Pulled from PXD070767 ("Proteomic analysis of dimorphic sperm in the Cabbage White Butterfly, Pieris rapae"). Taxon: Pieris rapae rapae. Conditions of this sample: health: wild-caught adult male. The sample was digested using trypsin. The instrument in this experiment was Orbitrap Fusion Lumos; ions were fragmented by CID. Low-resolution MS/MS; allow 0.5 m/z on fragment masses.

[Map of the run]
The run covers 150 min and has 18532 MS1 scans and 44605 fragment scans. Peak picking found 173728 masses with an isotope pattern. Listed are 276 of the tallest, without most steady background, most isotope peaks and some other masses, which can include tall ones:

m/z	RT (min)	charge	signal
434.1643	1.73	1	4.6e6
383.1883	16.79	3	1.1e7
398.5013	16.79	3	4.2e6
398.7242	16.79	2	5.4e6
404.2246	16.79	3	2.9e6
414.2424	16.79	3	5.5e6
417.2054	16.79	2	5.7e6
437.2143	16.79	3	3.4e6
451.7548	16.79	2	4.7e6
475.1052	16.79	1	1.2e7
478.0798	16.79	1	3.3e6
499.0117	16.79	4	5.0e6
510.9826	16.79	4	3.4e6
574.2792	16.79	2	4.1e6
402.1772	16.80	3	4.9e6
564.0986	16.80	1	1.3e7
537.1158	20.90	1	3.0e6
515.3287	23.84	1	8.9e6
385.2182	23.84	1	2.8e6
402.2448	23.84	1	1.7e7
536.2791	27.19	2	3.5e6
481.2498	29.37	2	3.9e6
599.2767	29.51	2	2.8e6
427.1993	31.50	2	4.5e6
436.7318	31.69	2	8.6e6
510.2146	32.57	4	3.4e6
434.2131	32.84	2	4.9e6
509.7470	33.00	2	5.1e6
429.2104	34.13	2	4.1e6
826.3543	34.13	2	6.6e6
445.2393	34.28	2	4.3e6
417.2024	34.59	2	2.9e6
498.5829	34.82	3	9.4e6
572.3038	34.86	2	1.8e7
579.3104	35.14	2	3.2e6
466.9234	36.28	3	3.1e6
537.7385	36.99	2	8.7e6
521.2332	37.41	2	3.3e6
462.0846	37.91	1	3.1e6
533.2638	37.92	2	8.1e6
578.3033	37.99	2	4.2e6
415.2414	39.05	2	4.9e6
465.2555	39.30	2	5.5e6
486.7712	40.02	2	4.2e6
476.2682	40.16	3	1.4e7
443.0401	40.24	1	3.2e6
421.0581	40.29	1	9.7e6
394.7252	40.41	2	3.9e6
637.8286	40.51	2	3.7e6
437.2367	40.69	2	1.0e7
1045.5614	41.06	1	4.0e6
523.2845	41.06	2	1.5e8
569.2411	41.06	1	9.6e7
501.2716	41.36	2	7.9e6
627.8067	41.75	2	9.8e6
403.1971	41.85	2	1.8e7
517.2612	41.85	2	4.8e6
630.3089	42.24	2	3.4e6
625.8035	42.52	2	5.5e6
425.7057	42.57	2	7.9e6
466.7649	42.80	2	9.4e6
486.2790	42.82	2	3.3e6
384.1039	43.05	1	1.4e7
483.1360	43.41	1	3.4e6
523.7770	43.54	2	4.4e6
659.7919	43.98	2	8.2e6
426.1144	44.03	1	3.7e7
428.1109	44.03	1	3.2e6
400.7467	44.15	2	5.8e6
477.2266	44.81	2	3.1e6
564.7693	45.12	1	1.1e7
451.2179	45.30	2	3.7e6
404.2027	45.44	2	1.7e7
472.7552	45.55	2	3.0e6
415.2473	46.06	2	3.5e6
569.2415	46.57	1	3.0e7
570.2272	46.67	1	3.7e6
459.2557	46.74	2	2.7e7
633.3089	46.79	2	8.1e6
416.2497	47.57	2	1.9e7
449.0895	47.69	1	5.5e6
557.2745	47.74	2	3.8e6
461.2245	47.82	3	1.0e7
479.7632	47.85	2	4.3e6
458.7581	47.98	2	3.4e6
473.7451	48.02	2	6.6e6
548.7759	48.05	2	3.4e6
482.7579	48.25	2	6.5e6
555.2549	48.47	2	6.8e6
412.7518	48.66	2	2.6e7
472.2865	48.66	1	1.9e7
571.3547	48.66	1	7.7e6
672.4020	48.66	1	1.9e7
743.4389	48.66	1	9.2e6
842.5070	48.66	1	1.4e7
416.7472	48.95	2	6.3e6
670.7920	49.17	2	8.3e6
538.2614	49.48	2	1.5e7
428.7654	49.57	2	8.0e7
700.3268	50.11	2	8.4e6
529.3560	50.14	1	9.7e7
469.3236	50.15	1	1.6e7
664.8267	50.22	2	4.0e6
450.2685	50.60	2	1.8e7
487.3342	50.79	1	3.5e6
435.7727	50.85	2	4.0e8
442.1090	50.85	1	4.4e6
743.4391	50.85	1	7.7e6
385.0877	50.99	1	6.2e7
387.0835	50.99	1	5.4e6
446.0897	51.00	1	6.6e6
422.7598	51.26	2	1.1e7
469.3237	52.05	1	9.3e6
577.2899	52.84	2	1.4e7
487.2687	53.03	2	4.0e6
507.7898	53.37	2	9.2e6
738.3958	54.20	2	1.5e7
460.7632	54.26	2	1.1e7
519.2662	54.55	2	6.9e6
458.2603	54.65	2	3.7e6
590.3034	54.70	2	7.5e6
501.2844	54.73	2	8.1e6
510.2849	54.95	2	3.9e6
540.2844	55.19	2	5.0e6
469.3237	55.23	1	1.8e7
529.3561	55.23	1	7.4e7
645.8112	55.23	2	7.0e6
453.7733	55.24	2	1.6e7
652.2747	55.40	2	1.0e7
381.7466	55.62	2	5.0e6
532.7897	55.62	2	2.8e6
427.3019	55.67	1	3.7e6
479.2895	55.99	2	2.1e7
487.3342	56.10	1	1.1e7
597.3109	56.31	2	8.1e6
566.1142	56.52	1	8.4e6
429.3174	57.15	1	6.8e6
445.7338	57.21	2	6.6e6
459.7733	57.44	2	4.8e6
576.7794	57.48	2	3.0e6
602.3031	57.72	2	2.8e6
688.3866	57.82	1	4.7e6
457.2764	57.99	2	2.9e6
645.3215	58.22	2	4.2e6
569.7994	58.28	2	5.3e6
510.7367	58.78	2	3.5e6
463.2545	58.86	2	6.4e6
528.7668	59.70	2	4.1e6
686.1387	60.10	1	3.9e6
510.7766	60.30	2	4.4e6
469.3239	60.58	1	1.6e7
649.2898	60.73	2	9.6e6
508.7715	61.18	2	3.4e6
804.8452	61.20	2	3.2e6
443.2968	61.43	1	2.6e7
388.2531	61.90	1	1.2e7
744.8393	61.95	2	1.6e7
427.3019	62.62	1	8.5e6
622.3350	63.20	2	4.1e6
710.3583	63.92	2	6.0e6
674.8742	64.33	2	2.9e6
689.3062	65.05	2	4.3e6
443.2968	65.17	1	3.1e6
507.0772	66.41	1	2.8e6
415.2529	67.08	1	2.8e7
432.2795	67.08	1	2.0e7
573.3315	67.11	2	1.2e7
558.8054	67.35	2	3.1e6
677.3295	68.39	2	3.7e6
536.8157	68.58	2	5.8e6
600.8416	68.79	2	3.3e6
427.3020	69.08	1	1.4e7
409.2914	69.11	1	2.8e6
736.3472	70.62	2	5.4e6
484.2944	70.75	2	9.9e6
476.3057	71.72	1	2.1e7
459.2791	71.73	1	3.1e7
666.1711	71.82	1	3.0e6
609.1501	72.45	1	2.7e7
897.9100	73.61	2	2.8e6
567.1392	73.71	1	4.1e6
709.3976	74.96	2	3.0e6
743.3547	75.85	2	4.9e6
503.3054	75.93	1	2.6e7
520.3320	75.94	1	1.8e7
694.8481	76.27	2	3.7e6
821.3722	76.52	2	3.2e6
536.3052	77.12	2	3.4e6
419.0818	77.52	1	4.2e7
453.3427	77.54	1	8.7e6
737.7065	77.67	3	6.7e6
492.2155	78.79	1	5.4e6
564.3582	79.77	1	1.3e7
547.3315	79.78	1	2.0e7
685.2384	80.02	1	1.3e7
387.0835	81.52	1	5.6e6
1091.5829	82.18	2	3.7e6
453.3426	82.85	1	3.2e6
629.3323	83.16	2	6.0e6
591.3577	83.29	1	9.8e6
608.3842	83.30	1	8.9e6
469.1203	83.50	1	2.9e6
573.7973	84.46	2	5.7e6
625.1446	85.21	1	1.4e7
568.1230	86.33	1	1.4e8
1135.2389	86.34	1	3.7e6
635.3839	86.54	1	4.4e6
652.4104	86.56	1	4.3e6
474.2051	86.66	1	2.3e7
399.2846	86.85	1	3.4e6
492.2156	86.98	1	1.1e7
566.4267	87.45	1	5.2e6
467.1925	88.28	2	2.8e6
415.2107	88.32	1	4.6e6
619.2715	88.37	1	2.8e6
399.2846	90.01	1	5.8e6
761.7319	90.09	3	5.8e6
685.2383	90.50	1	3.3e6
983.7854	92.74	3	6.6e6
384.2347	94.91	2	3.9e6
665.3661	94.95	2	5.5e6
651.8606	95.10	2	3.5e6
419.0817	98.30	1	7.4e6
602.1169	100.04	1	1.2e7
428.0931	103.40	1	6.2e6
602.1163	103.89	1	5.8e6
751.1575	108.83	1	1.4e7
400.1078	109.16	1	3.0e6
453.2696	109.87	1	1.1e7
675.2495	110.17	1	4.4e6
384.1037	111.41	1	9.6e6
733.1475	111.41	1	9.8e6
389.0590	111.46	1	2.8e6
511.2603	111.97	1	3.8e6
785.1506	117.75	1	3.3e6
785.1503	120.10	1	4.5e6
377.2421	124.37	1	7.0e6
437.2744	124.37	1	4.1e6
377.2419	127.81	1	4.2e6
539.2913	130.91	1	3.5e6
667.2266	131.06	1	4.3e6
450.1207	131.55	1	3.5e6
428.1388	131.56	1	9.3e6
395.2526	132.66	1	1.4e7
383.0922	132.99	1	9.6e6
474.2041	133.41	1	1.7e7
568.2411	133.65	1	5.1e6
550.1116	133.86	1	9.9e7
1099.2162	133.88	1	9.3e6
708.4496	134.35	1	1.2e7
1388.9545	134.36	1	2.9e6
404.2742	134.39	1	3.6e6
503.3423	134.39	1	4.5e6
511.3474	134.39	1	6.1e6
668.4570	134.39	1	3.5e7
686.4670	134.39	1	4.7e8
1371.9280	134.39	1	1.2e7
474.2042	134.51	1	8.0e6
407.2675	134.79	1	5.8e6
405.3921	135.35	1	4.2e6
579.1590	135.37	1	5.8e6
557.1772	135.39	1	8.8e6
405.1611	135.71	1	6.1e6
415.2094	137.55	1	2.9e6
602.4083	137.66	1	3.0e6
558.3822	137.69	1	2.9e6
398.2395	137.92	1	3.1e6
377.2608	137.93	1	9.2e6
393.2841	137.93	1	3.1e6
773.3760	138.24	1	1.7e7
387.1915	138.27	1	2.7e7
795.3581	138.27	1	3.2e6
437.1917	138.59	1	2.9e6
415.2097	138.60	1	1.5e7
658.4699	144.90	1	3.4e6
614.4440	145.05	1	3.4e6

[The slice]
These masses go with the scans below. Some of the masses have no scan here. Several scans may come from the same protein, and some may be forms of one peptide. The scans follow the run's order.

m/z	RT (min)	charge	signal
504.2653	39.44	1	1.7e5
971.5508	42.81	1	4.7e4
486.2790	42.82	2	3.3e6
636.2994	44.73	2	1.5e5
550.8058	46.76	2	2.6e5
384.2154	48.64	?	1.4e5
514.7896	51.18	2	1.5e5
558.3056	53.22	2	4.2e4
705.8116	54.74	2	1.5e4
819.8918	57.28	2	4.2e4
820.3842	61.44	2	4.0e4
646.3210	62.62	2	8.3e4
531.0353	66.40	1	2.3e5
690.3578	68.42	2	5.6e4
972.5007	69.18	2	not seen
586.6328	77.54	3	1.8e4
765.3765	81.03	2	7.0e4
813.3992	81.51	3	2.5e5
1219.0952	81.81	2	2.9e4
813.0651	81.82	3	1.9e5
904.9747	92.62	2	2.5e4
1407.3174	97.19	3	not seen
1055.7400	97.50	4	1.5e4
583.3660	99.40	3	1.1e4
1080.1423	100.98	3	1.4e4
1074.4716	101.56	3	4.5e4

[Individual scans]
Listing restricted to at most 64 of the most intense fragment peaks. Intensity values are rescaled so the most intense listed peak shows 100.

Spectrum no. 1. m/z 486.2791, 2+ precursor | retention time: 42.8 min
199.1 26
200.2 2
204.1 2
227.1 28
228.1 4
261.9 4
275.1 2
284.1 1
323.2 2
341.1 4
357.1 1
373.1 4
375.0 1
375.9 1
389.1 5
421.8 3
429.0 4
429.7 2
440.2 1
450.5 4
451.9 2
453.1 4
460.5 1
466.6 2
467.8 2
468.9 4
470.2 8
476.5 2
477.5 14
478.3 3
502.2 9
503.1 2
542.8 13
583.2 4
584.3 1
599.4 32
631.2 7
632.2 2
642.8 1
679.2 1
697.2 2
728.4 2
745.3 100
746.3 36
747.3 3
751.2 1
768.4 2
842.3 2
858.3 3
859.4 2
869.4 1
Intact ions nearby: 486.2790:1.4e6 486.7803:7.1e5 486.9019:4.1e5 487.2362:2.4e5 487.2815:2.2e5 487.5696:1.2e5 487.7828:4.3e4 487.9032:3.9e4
Peak identities:
ion	m/z
y(2)+ +GK	204.1
y(3)+ +A	275.1
y(4)+ +N	389.1
y(5)+ +L	502.2
y(6)+ +E	631.2
y(7)+ +N	745.3
y(7)++	373.1
y(8)+ +I	858.3
y(8)++	429.7
b(2)+ +II	227.1
b(3)+ +N	341.1
b(4)+ +E	470.2
b(5)+ +L	583.2
b(6)+ +N	697.2
b(3)-H2O+	323.2
b(4)-NH3+	453.1
a(2)+	199.1
y(5)+ isotope	503.1
b(5)+ isotope	584.3
y(6)+ isotope	632.2
y(7)+ isotope	746.3
y(8)+ isotope	859.4
Leading candidate: IINELNAGK
How sure: 99%
Source protein: Seminal fluid protein (A0A220K8L5, Pieris rapae)

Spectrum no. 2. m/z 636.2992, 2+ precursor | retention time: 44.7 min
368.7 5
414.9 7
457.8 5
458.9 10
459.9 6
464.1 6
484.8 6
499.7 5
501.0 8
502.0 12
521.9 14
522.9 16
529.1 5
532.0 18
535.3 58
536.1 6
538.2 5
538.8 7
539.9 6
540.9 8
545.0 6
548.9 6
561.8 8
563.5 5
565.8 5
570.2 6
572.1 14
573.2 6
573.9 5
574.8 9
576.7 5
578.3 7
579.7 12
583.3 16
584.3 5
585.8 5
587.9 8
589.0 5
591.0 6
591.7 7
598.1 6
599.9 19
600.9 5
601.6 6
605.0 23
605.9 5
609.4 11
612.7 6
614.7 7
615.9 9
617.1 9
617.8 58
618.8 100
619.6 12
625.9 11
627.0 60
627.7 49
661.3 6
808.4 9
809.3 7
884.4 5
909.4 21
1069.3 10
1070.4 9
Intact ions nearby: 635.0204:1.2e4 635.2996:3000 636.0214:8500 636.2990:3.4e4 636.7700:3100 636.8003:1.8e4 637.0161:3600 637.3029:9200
Peak identities:
ion	m/z
y(5)+	532.0
y(6)+ +E	661.3
y(7)+ +F	808.4
y(8)+ +T	909.4
y(9)+ +C[Carbamidomethyl]	1069.3
y(9)++	535.3
b(4)+	464.1
precursor-H2O++	627.0
Leading candidate: TTC[Carbamidomethyl]TFEGNTLK
How sure: 99%
Source protein: Fatty acid-binding protein, muscle (PIBRA_LOCUS9994, A0A9P0TRV4, Pieris brassicae)

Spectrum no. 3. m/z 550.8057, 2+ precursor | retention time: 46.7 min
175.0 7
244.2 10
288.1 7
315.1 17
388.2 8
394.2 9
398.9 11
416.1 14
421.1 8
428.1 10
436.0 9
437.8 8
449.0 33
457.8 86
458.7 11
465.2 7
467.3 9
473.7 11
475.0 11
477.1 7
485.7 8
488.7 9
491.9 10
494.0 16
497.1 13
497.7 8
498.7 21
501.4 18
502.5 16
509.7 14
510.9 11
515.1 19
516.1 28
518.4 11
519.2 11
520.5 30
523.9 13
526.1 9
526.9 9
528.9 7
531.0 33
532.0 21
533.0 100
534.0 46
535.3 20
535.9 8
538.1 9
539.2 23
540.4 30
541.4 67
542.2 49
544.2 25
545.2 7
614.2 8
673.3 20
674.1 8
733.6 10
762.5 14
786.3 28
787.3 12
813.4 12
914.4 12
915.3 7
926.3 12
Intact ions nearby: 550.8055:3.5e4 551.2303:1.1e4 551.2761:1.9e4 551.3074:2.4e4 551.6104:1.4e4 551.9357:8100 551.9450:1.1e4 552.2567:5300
Peak identities:
ion	m/z
y(1)+ +R	175.0
y(2)+ +L	288.1
y(3)+ +Q	416.1
y(4)+ +Q	544.2
y(5)+ +E	673.3
y(6)+ +I	786.3
y(7)+ +Q	914.4
y(7)++	457.8
b(3)+ +SVQ	315.1
b(4)+ +I	428.1
b(7)+ +EQQ	813.4
b(8)+ +L	926.3
b(5)-H2O+	539.2
precursor-H2O++	541.4
y(4)+ isotope	545.2
y(5)+ isotope	674.1
y(6)+ isotope	787.3
y(7)+ isotope	915.3
Leading candidate: SVQIEQQLR
How sure: 99%
Source protein: Malate dehydrogenase, mitochondrial (PMACD_LOCUS9690, A0A821U3H3, Pieris macdunnoughi)

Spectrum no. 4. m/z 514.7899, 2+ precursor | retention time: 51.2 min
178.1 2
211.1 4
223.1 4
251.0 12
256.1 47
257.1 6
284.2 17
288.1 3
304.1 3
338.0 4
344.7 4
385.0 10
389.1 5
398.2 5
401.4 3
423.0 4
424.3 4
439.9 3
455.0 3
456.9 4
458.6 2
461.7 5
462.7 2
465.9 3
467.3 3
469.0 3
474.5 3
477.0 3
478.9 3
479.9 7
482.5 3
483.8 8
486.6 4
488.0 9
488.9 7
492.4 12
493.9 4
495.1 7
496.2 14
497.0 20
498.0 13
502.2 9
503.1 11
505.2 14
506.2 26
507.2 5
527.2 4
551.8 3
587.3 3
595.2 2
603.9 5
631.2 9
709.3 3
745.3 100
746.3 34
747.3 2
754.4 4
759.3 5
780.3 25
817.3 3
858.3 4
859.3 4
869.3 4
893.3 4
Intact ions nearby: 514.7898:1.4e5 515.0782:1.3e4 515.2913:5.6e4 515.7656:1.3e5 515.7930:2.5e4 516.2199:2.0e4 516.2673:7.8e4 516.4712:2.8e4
Compared with scan 1, the neutral mass is about 57.02 Da heavier. Recurring here: that scan's y(4)+, y(5)+, y(6)+, y(7)+ and y(8)+. Shifted by that mass: scan 1's b(2)+ to 284.2, b(3)+ to 398.2, b(4)+ to 527.2, b(6)+ to 754.4.
Peak identities:
ion	m/z
y(4)+	389.1
y(5)+ +L	502.2
y(6)+ +E	631.2
y(7)+ +N	745.3
y(8)+ +I	858.3
b(2)+ +[Carbamidomethyl]-II	284.2
b(3)+ +N	398.2
b(4)+ +E	527.2
b(6)+ +LN	754.4
a(2)+	256.1
y(7)+ isotope	746.3
Leading candidate: [Carbamidomethyl]-IINELNAGK
How sure: 70%
Source protein: Seminal fluid protein (A0A220K8L5, Pieris rapae), if the peptide is right

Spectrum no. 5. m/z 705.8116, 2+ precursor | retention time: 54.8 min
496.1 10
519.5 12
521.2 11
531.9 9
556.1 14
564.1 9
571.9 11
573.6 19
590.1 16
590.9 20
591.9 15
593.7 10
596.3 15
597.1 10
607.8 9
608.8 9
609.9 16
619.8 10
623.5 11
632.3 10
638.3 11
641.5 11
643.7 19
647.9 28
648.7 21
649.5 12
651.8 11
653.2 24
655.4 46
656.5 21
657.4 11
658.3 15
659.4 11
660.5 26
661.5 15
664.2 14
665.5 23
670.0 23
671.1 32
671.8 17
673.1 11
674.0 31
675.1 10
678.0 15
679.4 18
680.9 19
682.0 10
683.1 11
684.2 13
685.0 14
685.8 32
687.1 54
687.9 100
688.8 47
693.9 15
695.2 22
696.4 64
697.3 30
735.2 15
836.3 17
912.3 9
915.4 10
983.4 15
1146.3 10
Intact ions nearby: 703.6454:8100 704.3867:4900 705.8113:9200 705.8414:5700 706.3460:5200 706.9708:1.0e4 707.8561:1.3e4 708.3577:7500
Peak identities:
ion	m/z
y(6)+	664.2
y(7)+ +A	735.2
y(8)+ +T	836.3
y(9)+ +F	983.4
y(10)+ +Y	1146.3
b(5)-H2O+	658.3
precursor-H2O++	696.4
Leading candidate: YTYFTAETDGSR
How sure: 75%
Source protein: Protein transport protein Sec24C (PIBRA_LOCUS9152, A0A9P0TI80, Pieris brassicae), if the peptide is right

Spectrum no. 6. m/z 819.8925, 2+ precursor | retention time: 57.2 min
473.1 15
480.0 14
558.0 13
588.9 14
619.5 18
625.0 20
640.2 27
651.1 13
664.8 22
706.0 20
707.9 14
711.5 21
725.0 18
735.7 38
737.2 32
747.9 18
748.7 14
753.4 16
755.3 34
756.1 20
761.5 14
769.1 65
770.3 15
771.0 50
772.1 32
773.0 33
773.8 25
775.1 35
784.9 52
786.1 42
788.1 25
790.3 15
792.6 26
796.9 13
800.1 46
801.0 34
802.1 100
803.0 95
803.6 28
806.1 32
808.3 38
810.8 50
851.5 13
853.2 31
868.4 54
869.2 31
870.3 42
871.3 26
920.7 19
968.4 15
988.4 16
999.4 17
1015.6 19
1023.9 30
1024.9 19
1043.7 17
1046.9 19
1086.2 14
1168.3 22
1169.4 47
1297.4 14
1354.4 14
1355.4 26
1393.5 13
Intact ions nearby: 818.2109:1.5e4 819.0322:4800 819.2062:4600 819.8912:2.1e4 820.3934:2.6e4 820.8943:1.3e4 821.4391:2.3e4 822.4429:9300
Peak identities:
ion	m/z
y(5)+	640.2
y(7)+ +VE	868.4
y(11)+	1297.4
b(6)+	558.0
b(9)+ +NVV	870.3
b(10)+ +E	999.4
b(13)+ +C[Carbamidomethyl]AY	1393.5
precursor-H2O++	810.8
y(7)+ isotope	869.2
b(9)+ isotope	871.3
Leading candidate: GLNGESNVVEC[Carbamidomethyl]AYVK
How sure: 99%
Source protein: Malate dehydrogenase (PMACD_LOCUS3611, A0A821PDE7, Pieris macdunnoughi)

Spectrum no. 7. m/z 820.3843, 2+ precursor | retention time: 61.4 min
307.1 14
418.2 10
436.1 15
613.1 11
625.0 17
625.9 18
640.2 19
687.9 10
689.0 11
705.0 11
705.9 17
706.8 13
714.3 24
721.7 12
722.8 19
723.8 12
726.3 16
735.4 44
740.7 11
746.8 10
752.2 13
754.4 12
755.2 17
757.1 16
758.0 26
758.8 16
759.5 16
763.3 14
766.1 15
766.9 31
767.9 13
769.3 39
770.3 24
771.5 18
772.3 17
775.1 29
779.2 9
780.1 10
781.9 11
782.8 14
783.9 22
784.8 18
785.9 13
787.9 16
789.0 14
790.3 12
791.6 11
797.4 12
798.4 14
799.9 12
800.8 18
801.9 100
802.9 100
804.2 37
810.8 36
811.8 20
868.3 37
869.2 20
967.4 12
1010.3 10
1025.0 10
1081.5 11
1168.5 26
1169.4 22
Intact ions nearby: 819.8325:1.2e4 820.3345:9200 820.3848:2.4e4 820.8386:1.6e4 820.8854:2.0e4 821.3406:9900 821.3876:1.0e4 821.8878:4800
Peak identities:
ion	m/z
y(5)+	640.2
y(6)+ +E	769.3
y(7)+ +V	868.3
y(8)+ +V	967.4
y(9)+ +N	1081.5
y(10)+ +S	1168.5
y(13)++ +N[Deamidated]GE	735.4
y(6)-NH3+	752.2
b(8)-NH3+	755.2
y(6)+ isotope	770.3
y(7)+ isotope	869.2
y(10)+ isotope	1169.4
Leading candidate: GLN[Deamidated]GESNVVEC[Carbamidomethyl]AYVK
How sure: 95%
Source protein: Malate dehydrogenase (PMACD_LOCUS3611, A0A821PDE7, Pieris macdunnoughi)

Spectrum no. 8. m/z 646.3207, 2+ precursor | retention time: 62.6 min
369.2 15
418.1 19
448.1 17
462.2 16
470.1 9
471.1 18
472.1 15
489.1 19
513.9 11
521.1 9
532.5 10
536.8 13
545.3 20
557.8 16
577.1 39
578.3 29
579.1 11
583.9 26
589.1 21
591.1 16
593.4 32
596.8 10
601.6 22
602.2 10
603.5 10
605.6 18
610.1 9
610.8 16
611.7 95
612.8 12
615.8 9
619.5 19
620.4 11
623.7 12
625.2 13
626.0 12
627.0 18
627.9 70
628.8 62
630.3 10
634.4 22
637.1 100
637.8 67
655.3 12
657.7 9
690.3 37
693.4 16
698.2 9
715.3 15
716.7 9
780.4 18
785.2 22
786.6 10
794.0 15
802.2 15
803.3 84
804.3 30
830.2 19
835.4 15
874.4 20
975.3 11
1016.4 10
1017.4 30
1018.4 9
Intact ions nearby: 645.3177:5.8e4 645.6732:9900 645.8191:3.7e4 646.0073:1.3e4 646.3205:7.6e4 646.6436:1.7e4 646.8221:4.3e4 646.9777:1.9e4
Peak identities:
ion	m/z
y(4)+	462.2
y(5)+ +D	577.1
y(6)+ +L	690.3
y(7)+ +L	803.3
y(8)+ +A	874.4
y(10)++ +NT	545.3
b(4)+	418.1
b(5)+ +A	489.1
b(6)+ +L	602.2
b(7)+ +L	715.3
b(8)+ +D	830.2
b(10)+ +SV	1016.4
b(5)-H2O+	471.1
b(7)-NH3+	698.2
precursor-H2O++	637.1
y(7)+ isotope	804.3
Leading candidate: DSNTALLDSVEK
How sure: 99%
Source protein: Glutamate dehydrogenase (PIBRA_LOCUS2377, A0A9P0T0M7, Pieris brassicae)

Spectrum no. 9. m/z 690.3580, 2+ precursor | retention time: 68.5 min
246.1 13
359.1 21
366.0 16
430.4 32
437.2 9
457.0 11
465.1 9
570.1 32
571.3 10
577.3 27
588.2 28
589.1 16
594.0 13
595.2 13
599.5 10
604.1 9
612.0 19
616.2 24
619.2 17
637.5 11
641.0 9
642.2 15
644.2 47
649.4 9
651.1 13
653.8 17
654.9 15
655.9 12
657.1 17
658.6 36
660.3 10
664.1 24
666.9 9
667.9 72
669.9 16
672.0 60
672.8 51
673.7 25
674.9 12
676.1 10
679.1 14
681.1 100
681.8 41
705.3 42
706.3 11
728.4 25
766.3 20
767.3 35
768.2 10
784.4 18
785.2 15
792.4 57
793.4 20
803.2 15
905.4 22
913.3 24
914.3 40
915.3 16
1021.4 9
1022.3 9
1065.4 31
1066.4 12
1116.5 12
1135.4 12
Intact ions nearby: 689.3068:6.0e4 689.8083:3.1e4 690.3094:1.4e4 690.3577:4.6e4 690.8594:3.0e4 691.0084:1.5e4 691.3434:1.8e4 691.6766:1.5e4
Peak identities:
ion	m/z
y(2)+ +AR	246.1
y(3)+ +I	359.1
y(4)+ +A	430.4
y(5)+ +F	577.3
y(7)+ +GA	705.3
y(8)+ +S	792.4
y(9)+ +L	905.4
y(10)+ +C[Carbamidomethyl]	1065.4
b(6)+	588.2
b(9)+ +SGA	803.2
b(11)+ +FA	1021.4
b(6)-H2O+	570.1
b(7)-H2O+	657.1
b(12)-H2O+	1116.5
precursor-H2O++	681.1
b(6)-H2O+ isotope	571.3
y(7)+ isotope	706.3
y(8)+ isotope	793.4
y(10)+ isotope	1066.4
Leading candidate: AATAC[Carbamidomethyl]LSGAFAIAR
How sure: 99%
Source protein: Malate dehydrogenase, mitochondrial (PMACD_LOCUS9690, A0A821U3H3, Pieris macdunnoughi)

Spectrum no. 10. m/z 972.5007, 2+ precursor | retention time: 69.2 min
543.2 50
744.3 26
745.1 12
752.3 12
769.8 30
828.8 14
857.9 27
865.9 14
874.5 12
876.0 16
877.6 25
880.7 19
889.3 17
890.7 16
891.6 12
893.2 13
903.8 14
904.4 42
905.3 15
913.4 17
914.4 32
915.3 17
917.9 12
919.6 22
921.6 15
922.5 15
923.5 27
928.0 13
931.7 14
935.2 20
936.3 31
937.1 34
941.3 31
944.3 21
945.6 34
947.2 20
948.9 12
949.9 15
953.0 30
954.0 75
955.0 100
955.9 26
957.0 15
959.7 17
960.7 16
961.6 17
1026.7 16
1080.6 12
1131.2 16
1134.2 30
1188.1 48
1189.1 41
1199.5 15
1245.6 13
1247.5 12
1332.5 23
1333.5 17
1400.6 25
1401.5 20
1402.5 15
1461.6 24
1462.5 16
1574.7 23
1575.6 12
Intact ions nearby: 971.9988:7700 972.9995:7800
Peak identities:
ion	m/z
y(5)+	543.2
y(7)+ +SN	744.3
y(7)+ isotope	745.1
Leading candidate: VIGVLESDC[Carbamidomethyl]NLSNPEGIK
How sure: 35%
Source protein: Glutamate dehydrogenase (PIBRA_LOCUS2377, A0A9P0T0M7, Pieris brassicae), if the peptide is right

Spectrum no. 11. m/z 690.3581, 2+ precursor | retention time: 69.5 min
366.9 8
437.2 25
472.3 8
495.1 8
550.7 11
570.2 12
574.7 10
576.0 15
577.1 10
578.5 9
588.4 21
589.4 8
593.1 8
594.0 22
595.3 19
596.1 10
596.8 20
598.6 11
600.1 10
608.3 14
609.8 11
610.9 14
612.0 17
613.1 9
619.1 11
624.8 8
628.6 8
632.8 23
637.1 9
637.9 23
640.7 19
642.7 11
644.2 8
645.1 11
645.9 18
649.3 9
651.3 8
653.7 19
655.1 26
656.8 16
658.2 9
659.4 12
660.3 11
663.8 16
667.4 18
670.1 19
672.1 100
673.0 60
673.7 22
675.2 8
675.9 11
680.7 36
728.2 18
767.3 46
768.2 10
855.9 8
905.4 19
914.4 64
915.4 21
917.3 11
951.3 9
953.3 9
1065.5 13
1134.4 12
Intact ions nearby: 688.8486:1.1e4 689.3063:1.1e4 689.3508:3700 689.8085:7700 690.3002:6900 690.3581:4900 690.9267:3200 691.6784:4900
Same precursor as scan 9. The peaks in common include scan 9's b(6)+, y(9)+ and y(10)+.
Peak identities:
ion	m/z
y(9)+	905.4
y(10)+ +C[Carbamidomethyl]	1065.5
y(13)++ +ATA	655.1
b(6)+	588.4
b(7)+ +S	675.2
b(12)+	1134.4
b(6)-H2O+	570.2
b(6)+ isotope	589.4
Leading candidate: AATAC[Carbamidomethyl]LSGAFAIAR
How sure: 90%
Source protein: Malate dehydrogenase, mitochondrial (PMACD_LOCUS9690, A0A821U3H3, Pieris macdunnoughi)

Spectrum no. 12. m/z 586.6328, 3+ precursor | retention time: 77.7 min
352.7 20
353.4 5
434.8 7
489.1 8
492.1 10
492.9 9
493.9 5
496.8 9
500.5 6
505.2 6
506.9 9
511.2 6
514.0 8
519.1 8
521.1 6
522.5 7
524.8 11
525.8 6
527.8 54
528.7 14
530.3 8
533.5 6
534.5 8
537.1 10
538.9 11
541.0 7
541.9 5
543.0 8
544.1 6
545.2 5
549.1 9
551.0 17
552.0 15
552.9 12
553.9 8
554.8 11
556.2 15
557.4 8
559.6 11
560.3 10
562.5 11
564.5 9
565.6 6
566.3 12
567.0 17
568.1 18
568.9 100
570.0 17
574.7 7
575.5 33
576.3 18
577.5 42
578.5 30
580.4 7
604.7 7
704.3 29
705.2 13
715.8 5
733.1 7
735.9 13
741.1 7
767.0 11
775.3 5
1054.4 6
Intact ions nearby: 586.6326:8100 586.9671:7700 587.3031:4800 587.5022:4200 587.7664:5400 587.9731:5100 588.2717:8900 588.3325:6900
Peak identities:
ion	m/z
y(6)+	704.3
y(10)++	559.6
y(13)++ +HYD	767.0
b(7)++	434.8
b(8)++ +D	492.1
b(9)+ +A	1054.4
b(9)++	527.8
y(6)++ or b(9)+++	352.7
y(6)+ isotope	705.2
Leading candidate: KPHYDINDAPALFEK
How sure: 95%
Source protein: Seminal fluid protein (A0A220K8L5, Pieris rapae)

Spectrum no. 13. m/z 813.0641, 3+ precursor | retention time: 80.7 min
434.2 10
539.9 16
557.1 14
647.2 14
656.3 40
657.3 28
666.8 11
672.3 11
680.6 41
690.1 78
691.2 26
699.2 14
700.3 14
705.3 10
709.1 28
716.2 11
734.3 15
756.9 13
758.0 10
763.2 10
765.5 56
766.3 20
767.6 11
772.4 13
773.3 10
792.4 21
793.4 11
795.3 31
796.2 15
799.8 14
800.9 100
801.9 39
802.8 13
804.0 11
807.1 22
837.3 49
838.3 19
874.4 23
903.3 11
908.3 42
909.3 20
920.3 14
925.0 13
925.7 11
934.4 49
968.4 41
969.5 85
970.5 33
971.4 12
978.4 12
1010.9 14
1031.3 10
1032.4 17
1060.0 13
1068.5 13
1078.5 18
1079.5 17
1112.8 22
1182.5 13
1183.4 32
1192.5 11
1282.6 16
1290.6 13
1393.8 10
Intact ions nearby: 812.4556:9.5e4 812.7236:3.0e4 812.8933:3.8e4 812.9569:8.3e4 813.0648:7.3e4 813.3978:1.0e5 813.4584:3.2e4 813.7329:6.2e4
Peak identities:
ion	m/z
y(6)+	690.1
y(7)+ +F	837.3
y(8)+ +A	908.3
y(10)+ +GI	1078.5
y(10)++	539.9
y(17)++	934.4
b(7)+	734.3
b(13)++	680.6
b(14)++ +G	709.1
b(15)++ +I	765.5
b(16)++ +A	800.9
b(17)++ +F	874.4
b(18)++ +G	903.3
b(20)++ +NT	1010.9
y(6)-H2O+	672.3
b(7)-H2O+	716.2
precursor-H2O+++	807.1
y(6)+ isotope	691.2
y(7)+ isotope	838.3
y(8)+ isotope	909.3
Leading candidate: SVGNNVYGNINNIGIAFGNTNER
How sure: 90%
Source protein: Uncharacterized protein (PMACD_LOCUS8809, A0A821TBD2, Pieris macdunnoughi)

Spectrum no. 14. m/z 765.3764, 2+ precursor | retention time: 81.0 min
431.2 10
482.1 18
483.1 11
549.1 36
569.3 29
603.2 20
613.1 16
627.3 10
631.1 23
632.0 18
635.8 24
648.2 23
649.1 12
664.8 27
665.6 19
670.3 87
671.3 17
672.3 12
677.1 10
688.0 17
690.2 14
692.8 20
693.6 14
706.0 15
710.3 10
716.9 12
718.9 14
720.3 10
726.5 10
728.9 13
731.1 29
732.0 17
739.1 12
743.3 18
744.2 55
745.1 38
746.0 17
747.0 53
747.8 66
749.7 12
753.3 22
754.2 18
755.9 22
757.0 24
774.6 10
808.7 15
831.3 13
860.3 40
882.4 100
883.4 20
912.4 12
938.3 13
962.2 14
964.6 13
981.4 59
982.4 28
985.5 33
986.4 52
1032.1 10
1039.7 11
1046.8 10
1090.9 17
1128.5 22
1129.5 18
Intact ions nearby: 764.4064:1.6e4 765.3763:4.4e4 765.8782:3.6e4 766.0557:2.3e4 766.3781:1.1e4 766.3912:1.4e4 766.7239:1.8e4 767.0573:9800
Peak identities:
ion	m/z
y(4)+	482.1
y(5)+ +S	569.3
y(6)+ +T	670.3
y(8)+ +LV	882.4
y(9)+ +V	981.4
y(10)+ +F	1128.5
b(5)+	549.1
b(6)+ +V	648.2
b(8)+ +LV	860.3
b(6)-NH3+	631.1
b(7)-H2O+	743.3
b(7)-NH3+	744.2
b(6)+ isotope	649.1
y(6)+ isotope	671.3
y(8)+ isotope	883.4
y(9)+ isotope	982.4
y(10)+ isotope	1129.5
Leading candidate: DGDNFVLVTSSTFK
How sure: 90%
Source protein: Fatty acid-binding protein, muscle (PIBRA_LOCUS9994, A0A9P0TRV4, Pieris brassicae)

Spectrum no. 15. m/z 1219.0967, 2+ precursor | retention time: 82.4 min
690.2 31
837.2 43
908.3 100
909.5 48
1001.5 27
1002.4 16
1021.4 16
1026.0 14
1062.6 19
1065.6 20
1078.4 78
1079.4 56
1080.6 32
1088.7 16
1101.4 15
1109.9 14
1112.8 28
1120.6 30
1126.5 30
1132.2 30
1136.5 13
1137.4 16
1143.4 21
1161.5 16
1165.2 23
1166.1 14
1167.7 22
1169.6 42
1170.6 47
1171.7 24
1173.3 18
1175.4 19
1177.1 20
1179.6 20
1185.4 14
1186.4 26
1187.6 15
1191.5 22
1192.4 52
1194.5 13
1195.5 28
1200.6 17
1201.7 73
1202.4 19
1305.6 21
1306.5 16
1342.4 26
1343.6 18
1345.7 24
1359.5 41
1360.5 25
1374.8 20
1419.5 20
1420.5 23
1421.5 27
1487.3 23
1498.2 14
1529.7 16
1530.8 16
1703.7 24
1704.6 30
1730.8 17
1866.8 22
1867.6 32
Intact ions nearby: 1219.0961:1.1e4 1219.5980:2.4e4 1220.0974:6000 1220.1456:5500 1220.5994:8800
The same neutral mass as scan 13, in a different charge state, but 2 min later. The peaks in common include scan 13's y(6)+, y(7)+, y(8)+ and y(10)+.
Peak identities:
ion	m/z
y(6)+	690.2
y(7)+ +F	837.2
y(8)+ +A	908.3
y(9)+ +I	1021.4
y(10)+ +G	1078.4
y(11)+ +I	1191.5
y(12)+ +N	1305.6
y(13)+ +N	1419.5
y(16)+ +GNI	1703.7
y(17)+ +Y	1866.8
y(21)++	1126.5
y(22)++ +V	1175.4
b(13)+	1359.5
b(15)+ +GI	1529.7
b(17)-NH3+	1730.8
y(8)+ isotope	909.5
y(10)+ isotope	1079.4
y(12)+ isotope	1306.5
b(13)+ isotope	1360.5
b(15)+ isotope	1530.8
y(16)+ isotope	1704.6
Leading candidate: SVGNNVYGNINNIGIAFGNTNER
How sure: 99%
Source protein: Uncharacterized protein (PMACD_LOCUS8809, A0A821TBD2, Pieris macdunnoughi)

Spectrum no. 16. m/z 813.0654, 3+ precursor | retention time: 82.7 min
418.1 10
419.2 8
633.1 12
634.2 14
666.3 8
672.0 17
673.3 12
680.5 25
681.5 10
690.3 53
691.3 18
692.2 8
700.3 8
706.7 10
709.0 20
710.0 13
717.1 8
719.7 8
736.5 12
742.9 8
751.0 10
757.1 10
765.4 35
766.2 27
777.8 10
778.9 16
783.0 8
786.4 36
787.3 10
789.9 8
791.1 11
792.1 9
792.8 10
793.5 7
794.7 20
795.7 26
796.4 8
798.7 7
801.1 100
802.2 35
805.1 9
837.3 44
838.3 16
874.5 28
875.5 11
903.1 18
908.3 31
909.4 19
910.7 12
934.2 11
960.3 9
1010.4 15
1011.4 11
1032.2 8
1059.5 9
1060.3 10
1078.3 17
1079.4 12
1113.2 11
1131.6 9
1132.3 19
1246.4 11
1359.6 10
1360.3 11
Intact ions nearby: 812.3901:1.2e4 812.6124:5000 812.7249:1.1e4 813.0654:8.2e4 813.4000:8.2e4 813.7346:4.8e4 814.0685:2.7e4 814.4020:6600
Same precursor as scan 13, but 2 min later. Shared peaks include scan 13's b(17)++, b(18)++, b(20)++, y(6)+, y(7)+, y(8)+, y(10)+ and y(17)++.
Peak identities:
ion	m/z
y(3)+ +NER	418.1
y(5)+ +NT	633.1
y(6)+ +G	690.3
y(7)+ +F	837.3
y(8)+ +A	908.3
y(10)+ +GI	1078.3
y(17)++	934.2
b(8)+	791.1
b(12)+	1246.4
b(13)+ +I	1359.6
b(13)++	680.5
b(14)++ +G	709.0
b(15)++ +I	765.4
b(16)++ +A	801.1
b(17)++ +F	874.5
b(18)++ +G	903.1
b(19)++ +N	960.3
b(20)++ +T	1010.4
y(10)-H2O+	1060.3
b(11)+ or b(22)++	1132.3
y(6)+ isotope	691.3
y(7)+ isotope	838.3
y(8)+ isotope	909.4
y(10)+ isotope	1079.4
Leading candidate: SVGNNVYGNINNIGIAFGNTNER
How sure: 99%
Source protein: Uncharacterized protein (PMACD_LOCUS8809, A0A821TBD2, Pieris macdunnoughi)

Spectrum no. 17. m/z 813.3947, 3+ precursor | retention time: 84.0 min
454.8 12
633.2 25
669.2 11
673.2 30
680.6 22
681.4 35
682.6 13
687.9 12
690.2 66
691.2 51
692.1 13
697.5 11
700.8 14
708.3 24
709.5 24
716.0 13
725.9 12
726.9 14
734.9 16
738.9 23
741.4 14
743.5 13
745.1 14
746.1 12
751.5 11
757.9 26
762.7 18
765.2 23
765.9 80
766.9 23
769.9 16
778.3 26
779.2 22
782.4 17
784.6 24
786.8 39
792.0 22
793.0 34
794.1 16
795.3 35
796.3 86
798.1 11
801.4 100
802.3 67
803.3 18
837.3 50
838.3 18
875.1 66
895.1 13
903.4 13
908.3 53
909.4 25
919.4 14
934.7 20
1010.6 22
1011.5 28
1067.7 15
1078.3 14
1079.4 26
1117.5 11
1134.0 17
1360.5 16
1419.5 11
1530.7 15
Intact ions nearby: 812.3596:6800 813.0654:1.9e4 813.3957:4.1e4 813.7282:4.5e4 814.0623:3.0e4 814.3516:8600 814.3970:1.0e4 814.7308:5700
Peak identities:
ion	m/z
y(5)+	633.2
y(6)+ +G	690.2
y(7)+ +F	837.3
y(8)+ +A	908.3
y(8)++	454.8
y(10)+ +GI	1078.3
y(13)+ +NNI	1419.5
y(17)++	934.7
b(13)+	1360.5
b(13)++	680.6
b(15)+ +GI	1530.7
b(15)++	765.9
b(16)++ +A	801.4
b(17)++ +F	875.1
b(18)++ +G	903.4
y(6)-NH3+	673.2
y(7)+ isotope	838.3
y(8)+ isotope	909.4
Leading candidate: SVGNNVYGN[Deamidated]INNIGIAFGNTNER
How sure: 30%
Could also be: SVGNN[Deamidated]VYGNINNIGIAFGNTNER, 25%; SVGN[Deamidated]NVYGNINNIGIAFGNTNER, 15%; SVGNNVYGNIN[Deamidated]NIGIAFGNTNER, 10%
The peaks do not settle the modification site.
Source protein: Uncharacterized protein (PMACD_LOCUS8809, A0A821TBD2, Pieris macdunnoughi), if the peptide is right

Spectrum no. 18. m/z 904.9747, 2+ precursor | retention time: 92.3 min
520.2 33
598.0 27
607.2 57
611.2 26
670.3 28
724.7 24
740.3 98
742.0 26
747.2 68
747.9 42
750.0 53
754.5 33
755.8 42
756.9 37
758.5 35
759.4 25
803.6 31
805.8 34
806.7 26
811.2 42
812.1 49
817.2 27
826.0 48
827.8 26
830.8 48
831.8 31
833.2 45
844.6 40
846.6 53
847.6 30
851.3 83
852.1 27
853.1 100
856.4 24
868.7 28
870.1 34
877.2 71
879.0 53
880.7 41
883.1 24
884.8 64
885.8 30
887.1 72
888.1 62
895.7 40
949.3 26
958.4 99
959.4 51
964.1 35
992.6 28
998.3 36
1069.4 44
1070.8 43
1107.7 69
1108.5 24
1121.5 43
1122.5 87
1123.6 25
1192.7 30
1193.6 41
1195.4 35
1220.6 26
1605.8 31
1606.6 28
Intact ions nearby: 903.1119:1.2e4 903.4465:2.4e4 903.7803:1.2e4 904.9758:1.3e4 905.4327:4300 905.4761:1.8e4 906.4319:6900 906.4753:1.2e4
Peak identities:
ion	m/z
y(7)+	740.3
y(9)+ +FA	958.4
y(10)+ +Y	1121.5
y(11)+ +A	1192.7
y(14)++ +TEA	747.2
b(8)+	851.3
b(9)+ +F	998.3
b(10)+ +A	1069.4
b(15)+	1605.8
b(7)-H2O+	670.3
precursor-H2O++	895.7
b(8)+ isotope	852.1
y(9)+ isotope	959.4
b(15)+ isotope	1606.6
Leading candidate: SDLTEAAYFANPVLLGK
How sure: 99%
Source protein: Malate dehydrogenase (PMACD_LOCUS3611, A0A821PDE7, Pieris macdunnoughi)

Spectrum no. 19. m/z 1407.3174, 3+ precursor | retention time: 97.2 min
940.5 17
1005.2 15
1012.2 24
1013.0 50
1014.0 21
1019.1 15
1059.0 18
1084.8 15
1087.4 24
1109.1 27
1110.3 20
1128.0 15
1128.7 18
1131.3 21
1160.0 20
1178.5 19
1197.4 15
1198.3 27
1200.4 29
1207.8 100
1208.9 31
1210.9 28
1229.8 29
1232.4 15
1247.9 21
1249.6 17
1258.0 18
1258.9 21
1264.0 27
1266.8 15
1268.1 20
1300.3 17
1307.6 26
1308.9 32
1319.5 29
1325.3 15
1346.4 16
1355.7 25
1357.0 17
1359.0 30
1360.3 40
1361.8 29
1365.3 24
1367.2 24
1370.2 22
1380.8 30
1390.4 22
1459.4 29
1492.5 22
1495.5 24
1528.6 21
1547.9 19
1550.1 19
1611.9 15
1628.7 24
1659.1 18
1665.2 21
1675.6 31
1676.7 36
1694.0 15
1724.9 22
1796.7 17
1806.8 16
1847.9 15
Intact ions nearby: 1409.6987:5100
Peak identities: none
Leading candidate: no confident match

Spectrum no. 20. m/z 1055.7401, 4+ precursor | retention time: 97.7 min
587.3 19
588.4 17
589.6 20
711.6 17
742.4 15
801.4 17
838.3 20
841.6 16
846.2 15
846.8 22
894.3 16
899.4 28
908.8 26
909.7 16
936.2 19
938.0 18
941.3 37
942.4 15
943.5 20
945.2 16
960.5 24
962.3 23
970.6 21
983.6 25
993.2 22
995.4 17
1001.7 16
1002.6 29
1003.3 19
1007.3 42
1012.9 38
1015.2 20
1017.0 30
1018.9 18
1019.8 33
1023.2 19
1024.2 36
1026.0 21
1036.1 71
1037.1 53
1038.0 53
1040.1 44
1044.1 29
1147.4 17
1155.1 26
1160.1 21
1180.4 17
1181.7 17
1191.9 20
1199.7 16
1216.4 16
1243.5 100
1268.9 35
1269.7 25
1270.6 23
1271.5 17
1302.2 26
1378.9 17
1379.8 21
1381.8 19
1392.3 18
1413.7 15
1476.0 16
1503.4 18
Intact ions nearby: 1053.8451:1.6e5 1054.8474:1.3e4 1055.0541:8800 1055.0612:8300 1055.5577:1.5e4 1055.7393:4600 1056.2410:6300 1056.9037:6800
Peak identities: none
Leading candidate: unassigned

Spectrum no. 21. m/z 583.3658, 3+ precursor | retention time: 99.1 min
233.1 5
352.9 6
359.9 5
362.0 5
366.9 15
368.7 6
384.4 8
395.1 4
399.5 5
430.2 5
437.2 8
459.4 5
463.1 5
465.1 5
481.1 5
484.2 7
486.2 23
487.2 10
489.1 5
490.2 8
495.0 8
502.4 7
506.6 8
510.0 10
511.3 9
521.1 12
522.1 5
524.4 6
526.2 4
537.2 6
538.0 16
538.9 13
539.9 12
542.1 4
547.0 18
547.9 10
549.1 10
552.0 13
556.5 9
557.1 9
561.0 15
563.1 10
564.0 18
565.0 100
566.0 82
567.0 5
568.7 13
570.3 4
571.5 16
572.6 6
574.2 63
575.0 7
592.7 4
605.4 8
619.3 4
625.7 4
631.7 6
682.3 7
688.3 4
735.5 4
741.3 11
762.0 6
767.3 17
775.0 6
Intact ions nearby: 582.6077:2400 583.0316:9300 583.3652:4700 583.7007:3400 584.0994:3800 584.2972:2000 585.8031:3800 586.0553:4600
Peak identities:
ion	m/z
y(4)+	486.2
y(5)+ +A	557.1
y(7)+ +PL	767.3
y(17)++	775.0
b(9)+	682.3
Leading candidate: VVVAGAAGGIGQPLALLLK picked at isotope +1
How sure: 45%
Source protein: Malate dehydrogenase (PMACD_LOCUS3611, A0A821PDE7, Pieris macdunnoughi), if the peptide is right

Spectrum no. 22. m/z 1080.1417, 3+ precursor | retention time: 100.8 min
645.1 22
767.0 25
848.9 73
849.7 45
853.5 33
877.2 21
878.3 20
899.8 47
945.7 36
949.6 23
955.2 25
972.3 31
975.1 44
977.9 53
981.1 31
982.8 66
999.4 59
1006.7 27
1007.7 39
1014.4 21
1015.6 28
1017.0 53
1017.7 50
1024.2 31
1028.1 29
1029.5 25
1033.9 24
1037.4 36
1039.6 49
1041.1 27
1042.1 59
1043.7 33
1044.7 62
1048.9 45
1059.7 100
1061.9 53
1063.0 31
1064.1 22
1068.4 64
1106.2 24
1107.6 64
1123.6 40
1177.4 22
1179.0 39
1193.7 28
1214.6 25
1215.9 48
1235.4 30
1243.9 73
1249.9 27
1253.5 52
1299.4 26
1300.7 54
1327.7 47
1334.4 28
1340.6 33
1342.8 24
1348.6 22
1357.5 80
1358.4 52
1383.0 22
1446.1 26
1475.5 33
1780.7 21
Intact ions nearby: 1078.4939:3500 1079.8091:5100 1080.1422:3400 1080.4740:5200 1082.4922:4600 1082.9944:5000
Peak identities:
ion	m/z
y(14)++	848.9
y(15)++ +T	899.8
y(18)++ +ADL	1048.9
y(21)++ +NQF	1243.9
y(23)++ +DI	1357.5
b(12)+	1327.7
b(22)++	1253.5
y(15)-NH3+	1780.7
y(23)-H2O++	1348.6
b(10)-H2O+	1123.6
y(10)-NH3+ or y(20)-H2O++	1177.4
Leading candidate: STSTFDINQFADLTPEEFDTMN[Deamidated]GFKPHM[Oxidation] picked at isotope +1
How sure: 35%
Source protein: Seminal fluid protein (A0A220K8L5, Pieris rapae), if the peptide is right

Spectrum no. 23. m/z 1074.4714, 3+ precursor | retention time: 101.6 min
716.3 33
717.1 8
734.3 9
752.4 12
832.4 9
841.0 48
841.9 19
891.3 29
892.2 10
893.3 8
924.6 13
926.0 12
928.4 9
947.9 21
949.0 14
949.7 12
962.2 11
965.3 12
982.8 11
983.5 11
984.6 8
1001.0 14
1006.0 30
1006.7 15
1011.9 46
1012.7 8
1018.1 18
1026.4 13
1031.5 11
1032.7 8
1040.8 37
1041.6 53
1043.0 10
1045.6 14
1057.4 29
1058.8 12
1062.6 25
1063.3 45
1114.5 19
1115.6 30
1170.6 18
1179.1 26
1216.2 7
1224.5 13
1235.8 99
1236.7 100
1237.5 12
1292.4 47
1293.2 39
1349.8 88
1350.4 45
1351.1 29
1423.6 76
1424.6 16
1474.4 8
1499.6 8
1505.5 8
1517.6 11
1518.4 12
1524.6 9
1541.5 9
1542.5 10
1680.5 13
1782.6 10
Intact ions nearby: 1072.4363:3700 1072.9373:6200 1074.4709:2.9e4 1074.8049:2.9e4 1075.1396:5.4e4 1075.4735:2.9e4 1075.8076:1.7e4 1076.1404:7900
Peak identities:
ion	m/z
y(6)+	716.3
y(8)+ +MN[Deamidated]	962.2
y(9)+ +T	1063.3
y(14)+	1680.5
y(14)++	841.0
y(15)++ +T	891.3
y(16)++ +L	947.9
y(18)++ +AD	1040.8
y(19)++ +F	1114.5
y(21)++ +NQ	1235.8
y(22)++ +I	1292.4
y(23)++ +D	1349.8
y(26)++ +STF	1517.6
y(26)+++	1011.9
b(7)+	752.4
b(7)-H2O+	734.3
y(27)+++ or y(9)-H2O+	1045.6
y(24)++ or b(13)-NH3+	1423.6
Leading candidate: STSTFDINQFADLTPEEFDTMN[Deamidated]GFKPHM
How sure: 75%
Source protein: Seminal fluid protein (A0A220K8L5, Pieris rapae), if the peptide is right

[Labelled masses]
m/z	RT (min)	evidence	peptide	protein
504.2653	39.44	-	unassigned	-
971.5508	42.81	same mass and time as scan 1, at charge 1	IINELNAGK	Seminal fluid protein (A0A220K8L5)
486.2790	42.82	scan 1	IINELNAGK	Seminal fluid protein (A0A220K8L5)
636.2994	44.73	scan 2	TTC[Carbamidomethyl]TFEGNTLK	Fatty acid-binding protein, muscle (A0A9P0TRV4)
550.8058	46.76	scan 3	SVQIEQQLR	Malate dehydrogenase, mitochondrial (A0A821U3H3)
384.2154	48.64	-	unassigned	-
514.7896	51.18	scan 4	[Carbamidomethyl]-IINELNAGK (uncertain)	Seminal fluid protein (A0A220K8L5), if the peptide is right
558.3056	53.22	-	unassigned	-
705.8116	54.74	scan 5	YTYFTAETDGSR (uncertain)	Protein transport protein Sec24C (A0A9P0TI80), if the peptide is right
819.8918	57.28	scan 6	GLNGESNVVEC[Carbamidomethyl]AYVK	Malate dehydrogenase (A0A821PDE7)
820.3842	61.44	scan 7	GLN[Deamidated]GESNVVEC[Carbamidomethyl]AYVK	Malate dehydrogenase (A0A821PDE7)
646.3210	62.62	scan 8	DSNTALLDSVEK	Glutamate dehydrogenase (A0A9P0T0M7)
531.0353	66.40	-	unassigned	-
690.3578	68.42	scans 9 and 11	AATAC[Carbamidomethyl]LSGAFAIAR	Malate dehydrogenase, mitochondrial (A0A821U3H3)
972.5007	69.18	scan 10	VIGVLESDC[Carbamidomethyl]NLSNPEGIK (only a guess)	Glutamate dehydrogenase (A0A9P0T0M7), if the peptide is right
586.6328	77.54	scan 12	KPHYDINDAPALFEK	Seminal fluid protein (A0A220K8L5)
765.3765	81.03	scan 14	DGDNFVLVTSSTFK	Fatty acid-binding protein, muscle (A0A9P0TRV4)
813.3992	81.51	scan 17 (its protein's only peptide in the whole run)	SVGNNVYGN[Deamidated]INNIGIAFGNTNER (only a guess)	Uncharacterized protein (A0A821TBD2), if the peptide is right (rests on one peptide)
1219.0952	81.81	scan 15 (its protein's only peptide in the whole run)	SVGNNVYGNINNIGIAFGNTNER	Uncharacterized protein (A0A821TBD2) (rests on one peptide)
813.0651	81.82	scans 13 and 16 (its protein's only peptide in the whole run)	SVGNNVYGNINNIGIAFGNTNER	Uncharacterized protein (A0A821TBD2) (rests on one peptide)
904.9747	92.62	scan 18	SDLTEAAYFANPVLLGK	Malate dehydrogenase (A0A821PDE7)
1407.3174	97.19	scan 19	unassigned	-
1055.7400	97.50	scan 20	unassigned	-
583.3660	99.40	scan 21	VVVAGAAGGIGQPLALLLK picked at isotope +1 (only a guess)	Malate dehydrogenase (A0A821PDE7), if the peptide is right
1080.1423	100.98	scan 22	STSTFDINQFADLTPEEFDTMN[Deamidated]GFKPHM[Oxidation] picked at isotope +1 (only a guess)	Seminal fluid protein (A0A220K8L5), if the peptide is right
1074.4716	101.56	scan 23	STSTFDINQFADLTPEEFDTMN[Deamidated]GFKPHM (uncertain)	Seminal fluid protein (A0A220K8L5), if the peptide is right

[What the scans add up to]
- Scans 1 and 12: 2 peptides of Seminal fluid protein (A0A220K8L5, Pieris rapae). These scans cover residues 21-35 and 63-71 of its 99 residues. Scans 4, 22 and 23 may belong here too.
- Scans 2 and 14: 2 peptides of Fatty acid-binding protein, muscle (PIBRA_LOCUS9994, A0A9P0TRV4, Pieris brassicae). These scans cover residues 45-58 and 82-92 of its 132 residues.
- Scans 3, 9 and 11: 2 peptides of Malate dehydrogenase, mitochondrial (PMACD_LOCUS9690, A0A821U3H3, Pieris macdunnoughi). These scans cover residues 255-268 and 446-454 of its 462 residues.
- Scans 6, 7 and 18: 2 peptides of Malate dehydrogenase (PMACD_LOCUS3611, A0A821PDE7, Pieris macdunnoughi). These scans cover residues 271-302 of its 342 residues. Scan 21 may belong here too.